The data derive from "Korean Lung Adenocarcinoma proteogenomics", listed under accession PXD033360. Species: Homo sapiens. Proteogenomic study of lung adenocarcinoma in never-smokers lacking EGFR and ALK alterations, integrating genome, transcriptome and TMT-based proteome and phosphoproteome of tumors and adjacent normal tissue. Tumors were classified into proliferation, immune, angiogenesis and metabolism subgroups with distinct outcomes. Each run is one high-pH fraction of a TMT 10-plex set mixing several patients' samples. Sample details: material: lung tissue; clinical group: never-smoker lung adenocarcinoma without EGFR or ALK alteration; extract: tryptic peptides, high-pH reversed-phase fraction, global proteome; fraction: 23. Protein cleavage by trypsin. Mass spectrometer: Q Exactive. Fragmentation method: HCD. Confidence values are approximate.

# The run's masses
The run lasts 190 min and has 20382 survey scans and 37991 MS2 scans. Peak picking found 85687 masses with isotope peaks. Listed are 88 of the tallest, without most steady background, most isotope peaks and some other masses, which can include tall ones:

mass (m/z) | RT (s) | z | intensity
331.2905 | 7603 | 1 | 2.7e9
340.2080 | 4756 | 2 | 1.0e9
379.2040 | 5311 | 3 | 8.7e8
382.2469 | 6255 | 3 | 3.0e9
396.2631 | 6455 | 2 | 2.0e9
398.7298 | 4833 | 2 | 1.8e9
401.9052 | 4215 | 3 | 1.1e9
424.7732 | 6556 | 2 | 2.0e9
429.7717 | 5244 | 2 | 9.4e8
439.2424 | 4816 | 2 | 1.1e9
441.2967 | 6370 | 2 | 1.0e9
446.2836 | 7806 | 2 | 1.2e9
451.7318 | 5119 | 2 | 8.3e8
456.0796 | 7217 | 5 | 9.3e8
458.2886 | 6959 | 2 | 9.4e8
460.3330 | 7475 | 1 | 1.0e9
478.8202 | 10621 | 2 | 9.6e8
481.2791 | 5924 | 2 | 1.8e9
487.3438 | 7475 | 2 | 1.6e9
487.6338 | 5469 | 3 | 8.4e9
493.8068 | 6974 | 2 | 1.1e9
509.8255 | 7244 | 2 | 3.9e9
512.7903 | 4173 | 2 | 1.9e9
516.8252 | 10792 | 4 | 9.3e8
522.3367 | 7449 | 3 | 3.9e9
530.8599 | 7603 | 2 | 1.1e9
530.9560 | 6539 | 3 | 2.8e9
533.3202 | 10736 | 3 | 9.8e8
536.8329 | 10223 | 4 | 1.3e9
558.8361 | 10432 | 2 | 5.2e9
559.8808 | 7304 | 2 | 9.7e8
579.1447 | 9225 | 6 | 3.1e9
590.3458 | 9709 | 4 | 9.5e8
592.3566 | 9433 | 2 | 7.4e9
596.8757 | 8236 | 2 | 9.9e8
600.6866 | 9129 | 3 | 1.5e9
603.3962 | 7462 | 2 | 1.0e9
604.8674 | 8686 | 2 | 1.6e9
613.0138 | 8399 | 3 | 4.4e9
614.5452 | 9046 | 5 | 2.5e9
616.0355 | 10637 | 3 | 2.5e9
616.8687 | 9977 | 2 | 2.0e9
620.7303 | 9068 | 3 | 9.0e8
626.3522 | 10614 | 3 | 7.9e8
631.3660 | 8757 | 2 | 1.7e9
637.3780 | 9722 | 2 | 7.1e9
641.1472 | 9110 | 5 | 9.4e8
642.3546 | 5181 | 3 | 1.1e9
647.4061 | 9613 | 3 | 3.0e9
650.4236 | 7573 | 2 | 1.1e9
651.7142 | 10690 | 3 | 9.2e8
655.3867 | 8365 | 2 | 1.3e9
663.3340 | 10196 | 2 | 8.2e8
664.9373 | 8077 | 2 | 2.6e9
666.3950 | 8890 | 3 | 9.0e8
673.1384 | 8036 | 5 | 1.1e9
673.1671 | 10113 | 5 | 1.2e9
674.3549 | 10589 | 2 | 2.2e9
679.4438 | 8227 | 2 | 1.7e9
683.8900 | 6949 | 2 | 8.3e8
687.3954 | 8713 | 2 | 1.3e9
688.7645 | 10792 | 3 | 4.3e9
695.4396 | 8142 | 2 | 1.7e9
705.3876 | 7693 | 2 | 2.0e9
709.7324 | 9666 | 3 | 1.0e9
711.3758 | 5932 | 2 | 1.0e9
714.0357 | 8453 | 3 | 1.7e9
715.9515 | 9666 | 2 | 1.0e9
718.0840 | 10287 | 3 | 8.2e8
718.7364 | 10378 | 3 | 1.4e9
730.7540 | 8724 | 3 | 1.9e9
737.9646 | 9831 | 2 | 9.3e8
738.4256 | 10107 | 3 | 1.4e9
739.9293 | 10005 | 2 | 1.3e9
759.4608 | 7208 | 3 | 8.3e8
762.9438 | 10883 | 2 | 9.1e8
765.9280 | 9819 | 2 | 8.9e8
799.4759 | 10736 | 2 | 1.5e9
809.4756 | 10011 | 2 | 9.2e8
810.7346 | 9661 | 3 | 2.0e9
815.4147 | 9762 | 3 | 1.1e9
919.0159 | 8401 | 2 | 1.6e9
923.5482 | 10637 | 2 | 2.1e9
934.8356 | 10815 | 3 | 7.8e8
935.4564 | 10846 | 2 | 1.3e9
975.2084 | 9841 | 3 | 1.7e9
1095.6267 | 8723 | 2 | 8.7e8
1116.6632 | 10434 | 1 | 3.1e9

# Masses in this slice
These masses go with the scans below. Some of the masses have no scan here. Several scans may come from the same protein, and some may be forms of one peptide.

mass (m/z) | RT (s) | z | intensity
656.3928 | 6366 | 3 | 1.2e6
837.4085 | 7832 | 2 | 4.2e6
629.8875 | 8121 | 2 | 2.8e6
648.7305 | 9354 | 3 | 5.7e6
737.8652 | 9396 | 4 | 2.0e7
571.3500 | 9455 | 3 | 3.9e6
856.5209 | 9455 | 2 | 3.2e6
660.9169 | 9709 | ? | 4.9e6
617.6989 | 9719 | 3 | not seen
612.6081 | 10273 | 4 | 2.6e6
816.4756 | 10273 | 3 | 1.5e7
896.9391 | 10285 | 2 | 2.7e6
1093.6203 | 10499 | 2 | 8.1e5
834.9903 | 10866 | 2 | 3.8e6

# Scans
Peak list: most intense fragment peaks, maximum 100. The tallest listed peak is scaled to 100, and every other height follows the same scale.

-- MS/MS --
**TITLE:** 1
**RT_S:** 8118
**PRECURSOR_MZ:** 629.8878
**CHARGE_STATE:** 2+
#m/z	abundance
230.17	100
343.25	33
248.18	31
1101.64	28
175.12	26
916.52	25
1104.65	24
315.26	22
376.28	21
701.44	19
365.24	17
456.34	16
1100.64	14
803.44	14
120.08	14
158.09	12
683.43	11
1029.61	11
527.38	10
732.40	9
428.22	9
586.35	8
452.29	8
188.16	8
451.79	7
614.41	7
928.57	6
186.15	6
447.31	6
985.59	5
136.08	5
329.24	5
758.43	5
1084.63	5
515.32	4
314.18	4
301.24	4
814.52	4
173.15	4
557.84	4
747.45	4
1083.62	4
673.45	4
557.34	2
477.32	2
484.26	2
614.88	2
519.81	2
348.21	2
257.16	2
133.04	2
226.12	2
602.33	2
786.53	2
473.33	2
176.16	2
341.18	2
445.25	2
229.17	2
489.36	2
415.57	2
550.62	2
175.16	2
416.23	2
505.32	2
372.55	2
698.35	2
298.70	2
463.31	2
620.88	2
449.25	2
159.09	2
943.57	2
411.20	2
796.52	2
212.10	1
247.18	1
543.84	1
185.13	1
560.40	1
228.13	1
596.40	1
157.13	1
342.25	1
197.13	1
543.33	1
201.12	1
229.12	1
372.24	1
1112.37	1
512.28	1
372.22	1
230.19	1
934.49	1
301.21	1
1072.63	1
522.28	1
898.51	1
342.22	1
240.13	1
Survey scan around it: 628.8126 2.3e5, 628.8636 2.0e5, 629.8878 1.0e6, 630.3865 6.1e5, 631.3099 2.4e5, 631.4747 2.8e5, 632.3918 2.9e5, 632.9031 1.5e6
Putative peptide: [+229.1629]-LLASSINGVR - 99%
Interpreted peaks:
y1	175.12
y4	445.25
y7	732.40
y8	803.44
y9	916.52
b1	343.25
b2	456.34
b3	527.38
b4	614.41
b5	701.44
b6	814.52
b7	928.57
b8	985.59
y1-17	158.09
y2-17	257.16
y3-17	314.18
y4-17	428.22
y9-18	898.51
b4-18	596.40
b5-18	683.43
b6-18	796.52
a1	315.26
a5	673.45
a6	786.53
parent-18^2	620.88
whole tag	230.17

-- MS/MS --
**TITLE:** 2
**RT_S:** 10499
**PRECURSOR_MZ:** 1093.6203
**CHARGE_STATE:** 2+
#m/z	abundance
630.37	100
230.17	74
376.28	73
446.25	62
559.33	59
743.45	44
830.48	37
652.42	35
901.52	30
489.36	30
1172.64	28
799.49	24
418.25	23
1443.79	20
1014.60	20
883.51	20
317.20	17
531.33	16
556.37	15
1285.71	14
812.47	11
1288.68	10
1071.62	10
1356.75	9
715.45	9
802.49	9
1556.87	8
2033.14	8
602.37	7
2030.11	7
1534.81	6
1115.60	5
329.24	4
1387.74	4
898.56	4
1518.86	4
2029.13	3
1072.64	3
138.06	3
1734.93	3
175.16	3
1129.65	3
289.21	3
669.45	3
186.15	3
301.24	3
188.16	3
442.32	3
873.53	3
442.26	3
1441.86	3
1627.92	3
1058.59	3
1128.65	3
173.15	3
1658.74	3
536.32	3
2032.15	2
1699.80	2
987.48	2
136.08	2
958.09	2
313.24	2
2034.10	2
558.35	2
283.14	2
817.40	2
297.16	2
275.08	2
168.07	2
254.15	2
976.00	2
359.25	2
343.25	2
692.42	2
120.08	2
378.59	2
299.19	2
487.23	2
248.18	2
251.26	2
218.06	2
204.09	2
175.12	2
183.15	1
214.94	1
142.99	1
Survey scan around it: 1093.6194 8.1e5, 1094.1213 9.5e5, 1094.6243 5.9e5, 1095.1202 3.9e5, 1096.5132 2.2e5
Putative peptide: [+229.1629]-SELALSALGGC[+57.0215]VFYLK[+229.1629] - 99%
Interpreted peaks:
y1	376.28
y2	489.36
y3	652.42
y4	799.49
y5	898.56
y6	1058.59
y8	1172.64
y9	1285.71
y10	1356.75
y11	1443.79
y12	1556.87
y13	1627.92
b1	317.20
b2	446.25
b3	559.33
b4	630.37
b5	743.45
b6	830.48
b7	901.52
b8	1014.60
b9	1071.62
b10	1128.65
b11	1288.68
b12	1387.74
b13	1534.81
y1-17	359.25
b6-18	812.47
b7-18	883.51
a1	289.21
a2	418.25
a3	531.33
a4	602.37
a5	715.45
a6	802.49
a7	873.53
internal-GC[+57.0215]	218.06
internal-GGC[+57.0215]	275.08
imm F	120.08
imm Y	136.08
whole tag	230.17
b10 iso1	1129.65

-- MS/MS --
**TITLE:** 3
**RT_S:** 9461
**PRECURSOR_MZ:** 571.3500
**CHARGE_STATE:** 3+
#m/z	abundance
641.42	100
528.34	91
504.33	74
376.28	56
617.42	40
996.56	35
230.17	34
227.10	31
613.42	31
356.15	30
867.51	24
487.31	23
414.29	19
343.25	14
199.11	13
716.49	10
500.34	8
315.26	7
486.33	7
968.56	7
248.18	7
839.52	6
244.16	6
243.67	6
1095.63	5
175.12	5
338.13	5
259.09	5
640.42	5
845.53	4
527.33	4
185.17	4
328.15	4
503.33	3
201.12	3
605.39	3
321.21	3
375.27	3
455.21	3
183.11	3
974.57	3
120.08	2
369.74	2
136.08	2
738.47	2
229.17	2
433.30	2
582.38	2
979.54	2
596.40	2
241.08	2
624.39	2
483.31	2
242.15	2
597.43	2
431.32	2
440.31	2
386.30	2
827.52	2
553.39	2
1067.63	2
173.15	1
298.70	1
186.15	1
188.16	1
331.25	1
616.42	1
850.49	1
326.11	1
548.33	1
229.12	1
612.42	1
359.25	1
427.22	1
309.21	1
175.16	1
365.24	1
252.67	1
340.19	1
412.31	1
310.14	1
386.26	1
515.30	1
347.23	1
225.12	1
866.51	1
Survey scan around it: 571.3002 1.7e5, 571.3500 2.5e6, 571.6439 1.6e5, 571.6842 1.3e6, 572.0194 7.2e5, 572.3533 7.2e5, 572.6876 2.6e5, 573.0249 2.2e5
Putative peptide: [+229.1629]-LANLPEEVIQK[+229.1629] - 99%
Interpreted peaks:
y1	376.28
y2	504.33
y2^2	252.67
y3	617.42
y3^2	309.21
y4	716.49
y5	845.53
y6	974.57
b1	343.25
b2	414.29
b3	528.34
b4	641.42
b5	738.47
b6	867.51
b7	996.56
b8	1095.63
y1-17	359.25
y2-18	486.33
y2-17	487.31
y2-17^2	244.16
y5-18	827.52
b4-17	624.39
b6-17	850.49
b7-17	979.54
a1	315.26
a2	386.30
a3	500.34
a4	613.42
a6	839.52
a7	968.56
a8	1067.63
internal-PE-28	199.11
internal-EV-28	201.12
internal-PE	227.10
internal-EV	229.12
internal-EE-18	241.08
internal-IQ	242.15
internal-EE	259.09
internal-PEE-18	338.13
internal-LPE	340.19
internal-PEE	356.15
internal-PEEV	455.21
whole tag	230.17

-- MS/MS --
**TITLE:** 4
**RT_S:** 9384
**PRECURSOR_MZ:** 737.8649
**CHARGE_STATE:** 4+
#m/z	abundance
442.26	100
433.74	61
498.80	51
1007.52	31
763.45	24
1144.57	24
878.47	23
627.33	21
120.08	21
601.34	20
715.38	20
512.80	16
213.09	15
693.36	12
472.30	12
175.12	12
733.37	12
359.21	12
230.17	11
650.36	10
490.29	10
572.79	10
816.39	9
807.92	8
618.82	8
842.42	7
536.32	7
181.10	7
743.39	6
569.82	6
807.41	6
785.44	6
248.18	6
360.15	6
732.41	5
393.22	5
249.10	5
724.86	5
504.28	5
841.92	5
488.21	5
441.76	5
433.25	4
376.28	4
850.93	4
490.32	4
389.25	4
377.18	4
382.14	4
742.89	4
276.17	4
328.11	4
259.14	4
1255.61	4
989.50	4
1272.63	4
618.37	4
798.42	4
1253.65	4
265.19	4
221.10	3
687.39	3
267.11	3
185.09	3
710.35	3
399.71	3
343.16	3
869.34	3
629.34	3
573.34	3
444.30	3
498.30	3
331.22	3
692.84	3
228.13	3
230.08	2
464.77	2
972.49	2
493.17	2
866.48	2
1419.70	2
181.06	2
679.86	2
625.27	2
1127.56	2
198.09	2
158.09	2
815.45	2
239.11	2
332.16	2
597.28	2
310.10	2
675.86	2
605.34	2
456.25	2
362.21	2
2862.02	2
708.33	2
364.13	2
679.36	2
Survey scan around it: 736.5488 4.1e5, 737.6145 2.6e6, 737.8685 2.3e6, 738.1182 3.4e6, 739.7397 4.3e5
Putative peptide: [+229.1629]-EIENM[+15.9949]ILNDPDFQHEDLNFLTR - 99%
Interpreted peaks:
y1	175.12
y2	276.17
y3	389.25
y4	536.32
y5	650.36
y6	763.45
y7	878.47
y8	1007.52
y9	1144.57
y9^2	572.79
y10	1272.63
y11	1419.70
y11^2	710.35
y13^2	816.39
b1	359.21
b2	472.30
b3	601.34
b4	715.38
y1-17	158.09
y2-17	259.14
y8-18	989.50
y9-17	1127.56
y10-17	1255.61
b5-64	798.42
b9-64	1253.65
a1	331.22
a2	444.30
a3	573.34
a4	687.39
internal-DPD	328.11
internal-LND	343.16
internal-PDF	360.15
internal-FLT	362.21
internal-HED-18	364.13
internal-HED	382.14
internal-PDFQ	488.21
internal-PDFQH	625.27
imm F	120.08
whole tag	230.17

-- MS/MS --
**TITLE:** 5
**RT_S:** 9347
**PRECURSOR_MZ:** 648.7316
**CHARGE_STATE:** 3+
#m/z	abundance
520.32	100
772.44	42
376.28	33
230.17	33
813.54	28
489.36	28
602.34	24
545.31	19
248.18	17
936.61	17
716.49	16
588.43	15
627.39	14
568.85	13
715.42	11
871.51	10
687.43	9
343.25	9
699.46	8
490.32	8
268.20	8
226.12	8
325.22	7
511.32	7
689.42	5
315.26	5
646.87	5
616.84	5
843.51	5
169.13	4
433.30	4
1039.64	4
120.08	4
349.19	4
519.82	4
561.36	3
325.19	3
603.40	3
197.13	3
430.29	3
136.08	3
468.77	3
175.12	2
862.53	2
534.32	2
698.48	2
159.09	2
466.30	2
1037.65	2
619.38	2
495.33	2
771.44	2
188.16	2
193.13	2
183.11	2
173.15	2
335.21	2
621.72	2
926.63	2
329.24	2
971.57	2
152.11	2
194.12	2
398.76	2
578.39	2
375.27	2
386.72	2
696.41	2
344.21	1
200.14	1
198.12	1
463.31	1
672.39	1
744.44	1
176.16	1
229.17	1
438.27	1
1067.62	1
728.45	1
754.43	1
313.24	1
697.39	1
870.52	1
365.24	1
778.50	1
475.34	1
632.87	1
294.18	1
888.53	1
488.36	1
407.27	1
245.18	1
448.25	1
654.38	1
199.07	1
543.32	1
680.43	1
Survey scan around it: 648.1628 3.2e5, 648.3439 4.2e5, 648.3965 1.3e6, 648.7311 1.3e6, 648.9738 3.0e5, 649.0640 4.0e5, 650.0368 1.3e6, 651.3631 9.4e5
Putative peptide: [+229.1629]-LSDGIGVM[+15.9949]LPQVLK[+229.1629] - 90%
Interpreted peaks:
y1	376.28
y2	489.36
y2^2	245.18
y3	588.43
y4	716.49
y5	813.54
y5^2	407.27
y6	926.63
b1	343.25
b2	430.29
b3	545.31
b4	602.34
b5	715.42
b6	772.44
b7	871.51
y4-18	698.48
y4-17	699.46
y5-17^2	398.76
b6-18	754.43
b9-64	1067.62
a1	315.26
a5	687.43
a6	744.44
a7	843.51
parent-64^3	627.39
internal-PQ-28	198.12
internal-PQ	226.12
internal-PQV	325.19
internal-LPQV	438.27
whole tag	230.17

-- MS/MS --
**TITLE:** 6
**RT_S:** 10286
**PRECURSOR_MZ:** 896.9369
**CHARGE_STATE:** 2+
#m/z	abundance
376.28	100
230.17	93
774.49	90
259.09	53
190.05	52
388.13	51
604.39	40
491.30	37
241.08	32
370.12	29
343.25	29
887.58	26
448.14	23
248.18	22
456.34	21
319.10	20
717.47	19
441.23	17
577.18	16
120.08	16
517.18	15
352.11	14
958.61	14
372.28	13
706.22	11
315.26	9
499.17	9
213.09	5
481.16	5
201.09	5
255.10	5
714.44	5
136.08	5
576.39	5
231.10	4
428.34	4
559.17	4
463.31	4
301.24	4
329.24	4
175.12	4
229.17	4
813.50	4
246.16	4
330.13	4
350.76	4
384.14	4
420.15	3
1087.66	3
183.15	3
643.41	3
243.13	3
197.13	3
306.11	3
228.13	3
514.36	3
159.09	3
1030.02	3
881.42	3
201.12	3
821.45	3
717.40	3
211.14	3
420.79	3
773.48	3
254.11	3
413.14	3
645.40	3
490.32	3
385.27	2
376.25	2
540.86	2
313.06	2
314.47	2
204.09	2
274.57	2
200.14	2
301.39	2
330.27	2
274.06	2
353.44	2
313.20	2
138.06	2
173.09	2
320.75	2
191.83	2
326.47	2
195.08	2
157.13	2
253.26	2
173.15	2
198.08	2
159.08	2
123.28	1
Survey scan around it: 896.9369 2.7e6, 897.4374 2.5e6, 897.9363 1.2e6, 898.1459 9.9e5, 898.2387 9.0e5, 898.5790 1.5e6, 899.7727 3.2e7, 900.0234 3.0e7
Putative peptide: [+42.0106]-M[+15.9949]EEEEEAIGLLDK[+229.1629] - 99%
Interpreted peaks:
y1	376.28
y2	491.30
y3	604.39
y4	717.47
y5	774.49
y6	887.58
y7	958.61
y8	1087.66
b1	190.05
b2	319.10
b3	448.14
b4	577.18
b5	706.22
b2-64	255.10
b3-64	384.14
b4-18	559.17
a3	420.15
internal-EA-28	173.09
internal-EA	201.09
internal-EE-28	231.10
internal-EE-18	241.08
internal-EE	259.09
internal-EEA	330.13
internal-EEE-18	370.12
internal-EEE	388.13
internal-EEEE	517.18
whole tag	230.17

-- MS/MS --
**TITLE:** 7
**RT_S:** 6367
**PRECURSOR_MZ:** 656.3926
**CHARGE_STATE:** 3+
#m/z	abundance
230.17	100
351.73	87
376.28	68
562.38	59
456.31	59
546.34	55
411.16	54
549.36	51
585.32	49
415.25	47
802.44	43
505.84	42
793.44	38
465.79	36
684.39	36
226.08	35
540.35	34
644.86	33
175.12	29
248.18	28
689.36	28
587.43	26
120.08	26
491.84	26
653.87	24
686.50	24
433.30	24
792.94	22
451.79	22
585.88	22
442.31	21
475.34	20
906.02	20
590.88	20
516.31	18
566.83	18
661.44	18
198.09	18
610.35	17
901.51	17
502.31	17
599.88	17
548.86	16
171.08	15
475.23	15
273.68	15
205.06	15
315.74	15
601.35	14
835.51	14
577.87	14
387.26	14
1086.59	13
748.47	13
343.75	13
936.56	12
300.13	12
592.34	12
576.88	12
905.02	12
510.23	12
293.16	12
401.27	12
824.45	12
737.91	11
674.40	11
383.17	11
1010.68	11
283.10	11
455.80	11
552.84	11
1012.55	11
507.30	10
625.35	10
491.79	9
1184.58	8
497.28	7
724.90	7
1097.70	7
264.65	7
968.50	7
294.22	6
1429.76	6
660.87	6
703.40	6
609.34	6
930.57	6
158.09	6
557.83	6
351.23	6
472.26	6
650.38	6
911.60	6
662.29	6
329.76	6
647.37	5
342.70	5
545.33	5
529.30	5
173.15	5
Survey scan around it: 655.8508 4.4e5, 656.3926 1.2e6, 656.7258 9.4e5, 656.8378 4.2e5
Putative peptide: [+229.1629]-K[+229.1629]DVETTSSVSVK[+229.1629] - 99%
Interpreted peaks:
y1	376.28
y2	475.34
y3	562.38
y4	661.44
y5	748.47
y6	835.51
y7	936.56
b1	587.43
b1^2	294.22
b2^2	351.73
b3^2	401.27
b4	930.57
b4^2	465.79
b5^2	516.31
b6^2	566.83
b7^2	610.35
b8^2	653.87
b9^2	703.40
b5-18^2	507.30
b6-18^2	557.83
b7-18^2	601.35
b8-18^2	644.86
b10-18^2	737.91
parent-18^3	650.38
whole tag	230.17

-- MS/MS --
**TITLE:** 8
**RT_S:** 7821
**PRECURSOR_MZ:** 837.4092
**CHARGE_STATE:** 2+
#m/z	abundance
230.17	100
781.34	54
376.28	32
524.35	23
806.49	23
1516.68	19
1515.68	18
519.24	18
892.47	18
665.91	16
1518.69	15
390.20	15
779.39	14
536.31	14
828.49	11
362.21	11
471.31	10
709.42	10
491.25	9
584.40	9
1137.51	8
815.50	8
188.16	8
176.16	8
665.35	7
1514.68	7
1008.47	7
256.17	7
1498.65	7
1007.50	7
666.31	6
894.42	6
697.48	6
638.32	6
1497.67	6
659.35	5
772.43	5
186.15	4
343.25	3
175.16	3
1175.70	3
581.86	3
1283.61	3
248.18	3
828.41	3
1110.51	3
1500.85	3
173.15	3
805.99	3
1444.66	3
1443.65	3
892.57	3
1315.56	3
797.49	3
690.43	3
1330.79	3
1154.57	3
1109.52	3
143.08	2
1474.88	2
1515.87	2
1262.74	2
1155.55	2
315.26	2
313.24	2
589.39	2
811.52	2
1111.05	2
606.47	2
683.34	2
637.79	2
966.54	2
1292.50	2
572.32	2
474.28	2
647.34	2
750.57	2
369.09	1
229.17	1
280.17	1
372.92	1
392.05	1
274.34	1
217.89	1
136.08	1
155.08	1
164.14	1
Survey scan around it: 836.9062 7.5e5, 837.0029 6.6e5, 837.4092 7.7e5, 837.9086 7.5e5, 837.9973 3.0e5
Putative peptide: [+229.1629]-C[+57.0215]EFDINEC[+57.0215]K[+229.1629] via the M+1 peak - 99%
Interpreted peaks:
y1	376.28
y2	536.31
y3	665.35
y4	779.39
y5	892.47
y6	1007.50
y7	1154.57
y8	1283.61
b1	390.20
b2	519.24
b3	666.31
b4	781.34
b5	894.42
b6	1008.47
b7	1137.51
y3-18	647.34
a1	362.21
a2	491.25
a3	638.32
a7	1109.52
whole tag	230.17
a7 iso1	1110.51

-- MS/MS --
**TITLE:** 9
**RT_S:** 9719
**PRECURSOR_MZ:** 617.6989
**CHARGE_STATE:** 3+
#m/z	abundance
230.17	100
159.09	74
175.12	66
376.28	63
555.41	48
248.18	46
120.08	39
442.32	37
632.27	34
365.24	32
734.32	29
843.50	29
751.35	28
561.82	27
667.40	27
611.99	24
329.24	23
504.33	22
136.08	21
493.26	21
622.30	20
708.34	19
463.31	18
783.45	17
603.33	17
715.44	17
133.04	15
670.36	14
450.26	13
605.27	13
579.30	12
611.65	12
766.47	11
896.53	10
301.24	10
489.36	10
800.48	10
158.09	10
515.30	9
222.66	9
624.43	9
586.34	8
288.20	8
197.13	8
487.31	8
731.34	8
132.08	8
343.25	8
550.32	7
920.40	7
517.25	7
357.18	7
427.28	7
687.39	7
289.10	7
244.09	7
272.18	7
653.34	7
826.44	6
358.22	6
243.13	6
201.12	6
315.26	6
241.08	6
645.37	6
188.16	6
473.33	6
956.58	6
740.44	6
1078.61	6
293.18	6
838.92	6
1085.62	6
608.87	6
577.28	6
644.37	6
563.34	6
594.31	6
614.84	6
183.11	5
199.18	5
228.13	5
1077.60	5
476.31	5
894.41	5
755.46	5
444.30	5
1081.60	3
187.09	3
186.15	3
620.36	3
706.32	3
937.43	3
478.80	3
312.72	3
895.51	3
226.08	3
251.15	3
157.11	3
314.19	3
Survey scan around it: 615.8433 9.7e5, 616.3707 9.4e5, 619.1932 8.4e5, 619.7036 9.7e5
Putative peptide: [+229.1629]-VILC[+57.0215]QLEVYQK[+229.1629] - 99%
Interpreted peaks:
y1	376.28
y2	504.33
y3	667.40
y4	766.47
y5	895.51
b1	329.24
b2	442.32
b3	555.41
b4	715.44
b5	843.50
b6	956.58
b7	1085.62
y2-17	487.31
a1	301.24
imm C(cam)	133.04
imm Y	136.08
whole tag	230.17

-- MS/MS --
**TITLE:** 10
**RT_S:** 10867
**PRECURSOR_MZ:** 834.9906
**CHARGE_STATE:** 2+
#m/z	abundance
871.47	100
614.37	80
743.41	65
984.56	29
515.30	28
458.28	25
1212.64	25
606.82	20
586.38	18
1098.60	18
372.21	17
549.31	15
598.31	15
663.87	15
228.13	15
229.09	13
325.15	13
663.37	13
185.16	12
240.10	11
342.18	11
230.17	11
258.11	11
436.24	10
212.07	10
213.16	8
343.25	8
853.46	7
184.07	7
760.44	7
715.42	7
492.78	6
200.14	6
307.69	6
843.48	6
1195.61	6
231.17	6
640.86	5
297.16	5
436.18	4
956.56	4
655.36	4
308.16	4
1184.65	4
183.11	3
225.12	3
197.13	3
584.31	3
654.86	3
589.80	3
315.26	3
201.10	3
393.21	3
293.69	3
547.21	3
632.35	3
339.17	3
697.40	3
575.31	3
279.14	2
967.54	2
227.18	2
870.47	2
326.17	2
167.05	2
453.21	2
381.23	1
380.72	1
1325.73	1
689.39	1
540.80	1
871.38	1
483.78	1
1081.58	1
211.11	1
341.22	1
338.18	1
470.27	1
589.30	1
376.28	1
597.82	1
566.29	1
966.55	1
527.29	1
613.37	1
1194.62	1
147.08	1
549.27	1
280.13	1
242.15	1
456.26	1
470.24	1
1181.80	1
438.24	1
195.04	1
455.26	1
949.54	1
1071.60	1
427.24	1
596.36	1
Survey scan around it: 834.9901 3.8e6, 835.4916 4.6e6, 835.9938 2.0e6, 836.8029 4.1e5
Putative peptide: [+229.1629]-IDGVEQLNNILVI - 99%
Interpreted peaks:
y2	231.17
b1	343.25
b2	458.28
b3	515.30
b4	614.37
b5	743.41
b6	871.47
b7	984.56
b8	1098.60
b9	1212.64
b10	1325.73
y2-18	213.16
b4-18	596.36
b6-18	853.46
b7-18	966.55
b8-17	1081.58
b9-18	1194.62
b9-17	1195.61
a1	315.26
a4	586.38
a5	715.42
a6	843.48
a7	956.56
a9	1184.65
internal-LN-28	200.14
internal-NN-28	201.10
internal-IL	227.18
internal-LN	228.13
internal-NN	229.09
internal-EQ-18	240.10
internal-QL	242.15
internal-EQ	258.11
internal-NIL	341.22
internal-LNN	342.18
internal-LNNI	455.26
internal-QLNN	470.24
whole tag	230.17

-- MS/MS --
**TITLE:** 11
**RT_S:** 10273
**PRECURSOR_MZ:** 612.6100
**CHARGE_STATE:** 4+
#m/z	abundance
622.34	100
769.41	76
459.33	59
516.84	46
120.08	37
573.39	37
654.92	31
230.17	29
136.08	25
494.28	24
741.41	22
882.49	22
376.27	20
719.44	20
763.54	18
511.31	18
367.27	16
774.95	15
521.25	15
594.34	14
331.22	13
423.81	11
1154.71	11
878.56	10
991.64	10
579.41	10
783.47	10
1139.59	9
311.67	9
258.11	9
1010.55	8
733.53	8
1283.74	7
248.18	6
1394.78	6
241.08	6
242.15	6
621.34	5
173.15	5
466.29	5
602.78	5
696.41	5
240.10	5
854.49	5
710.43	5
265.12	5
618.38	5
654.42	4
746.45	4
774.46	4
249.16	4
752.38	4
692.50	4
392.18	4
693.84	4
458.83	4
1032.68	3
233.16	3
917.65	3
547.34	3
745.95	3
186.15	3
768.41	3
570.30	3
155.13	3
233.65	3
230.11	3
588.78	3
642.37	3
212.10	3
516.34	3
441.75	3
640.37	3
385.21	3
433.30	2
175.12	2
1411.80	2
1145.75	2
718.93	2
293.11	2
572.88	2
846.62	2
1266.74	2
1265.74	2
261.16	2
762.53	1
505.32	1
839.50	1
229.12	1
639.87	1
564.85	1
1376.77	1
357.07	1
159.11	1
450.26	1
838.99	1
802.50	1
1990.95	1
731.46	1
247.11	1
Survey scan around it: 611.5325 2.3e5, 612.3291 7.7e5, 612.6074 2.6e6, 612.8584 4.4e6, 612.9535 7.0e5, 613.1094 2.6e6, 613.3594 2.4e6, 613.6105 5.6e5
Putative peptide: [+229.1629]-TYQFLQEYLDAIK[+229.1629]K[+229.1629] - 99%
Interpreted peaks:
y1	376.27
y2	733.53
y2^2	367.27
y3	846.62
y3^2	423.81
y4	917.65
y4^2	459.33
y5	1032.68
y5^2	516.84
y6^2	573.39
y7^2	654.92
y8^2	719.44
y9^2	783.47
b1	331.22
b2	494.28
b3	622.34
b4	769.41
b5	882.49
b6	1010.55
b7	1139.59
y8-18^2	710.43
y9-18^2	774.46
y9-17^2	774.95
b4-17	752.38
a2	466.29
a3	594.34
a4	741.41
a5	854.49
internal-LD	229.12
internal-QE-28	230.11
internal-FL-28	233.16
internal-QE-18	240.10
internal-LQ	242.15
internal-QE	258.11
internal-FL	261.16
internal-EY-28	265.12
internal-EY	293.11
internal-YLD	392.18
imm F	120.08
imm Y	136.08
whole tag	230.17

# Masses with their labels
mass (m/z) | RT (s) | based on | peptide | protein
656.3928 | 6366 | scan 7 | [+229.1629]-K[+229.1629]DVETTSSVSVK[+229.1629] | UIMC1
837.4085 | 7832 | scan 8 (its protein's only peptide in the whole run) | [+229.1629]-C[+57.0215]EFDINEC[+57.0215]K[+229.1629] via the M+1 peak | PROS1 (rests on one peptide)
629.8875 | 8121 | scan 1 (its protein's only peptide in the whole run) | [+229.1629]-LLASSINGVR | TRIM32 (rests on one peptide)
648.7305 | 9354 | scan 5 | [+229.1629]-LSDGIGVM[+15.9949]LPQVLK[+229.1629] | MSH6
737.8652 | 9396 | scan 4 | [+229.1629]-EIENM[+15.9949]ILNDPDFQHEDLNFLTR | ACOX1
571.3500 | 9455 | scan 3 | [+229.1629]-LANLPEEVIQK[+229.1629] | MSH6
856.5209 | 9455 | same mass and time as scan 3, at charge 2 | [+229.1629]-LANLPEEVIQK[+229.1629] | MSH6
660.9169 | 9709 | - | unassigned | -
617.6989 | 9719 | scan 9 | [+229.1629]-VILC[+57.0215]QLEVYQK[+229.1629] | UIMC1
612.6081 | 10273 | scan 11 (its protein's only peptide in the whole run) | [+229.1629]-TYQFLQEYLDAIK[+229.1629]K[+229.1629] | SERPINB4 (rests on one peptide)
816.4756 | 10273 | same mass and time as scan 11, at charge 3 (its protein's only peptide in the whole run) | [+229.1629]-TYQFLQEYLDAIK[+229.1629]K[+229.1629] | SERPINB4 (rests on one peptide)
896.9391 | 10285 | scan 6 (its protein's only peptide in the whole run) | [+42.0106]-M[+15.9949]EEEEEAIGLLDK[+229.1629] | ABR (rests on one peptide)
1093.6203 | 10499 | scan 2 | [+229.1629]-SELALSALGGC[+57.0215]VFYLK[+229.1629] | MSH6
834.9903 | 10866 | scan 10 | [+229.1629]-IDGVEQLNNILVI | NSF

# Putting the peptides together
- Scans 2, 3 and 5: 3 peptides of DNA mismatch repair protein Msh6 (MSH6, P52701). These scans cover residues 647-660, 677-692 and 1305-1315 of its 1360 residues.
- Scans 7 and 9: 2 peptides of BRCA1-A complex subunit RAP80 (UIMC1, Q96RL1). These scans cover residues 20-31 and 295-305 of its 719 residues.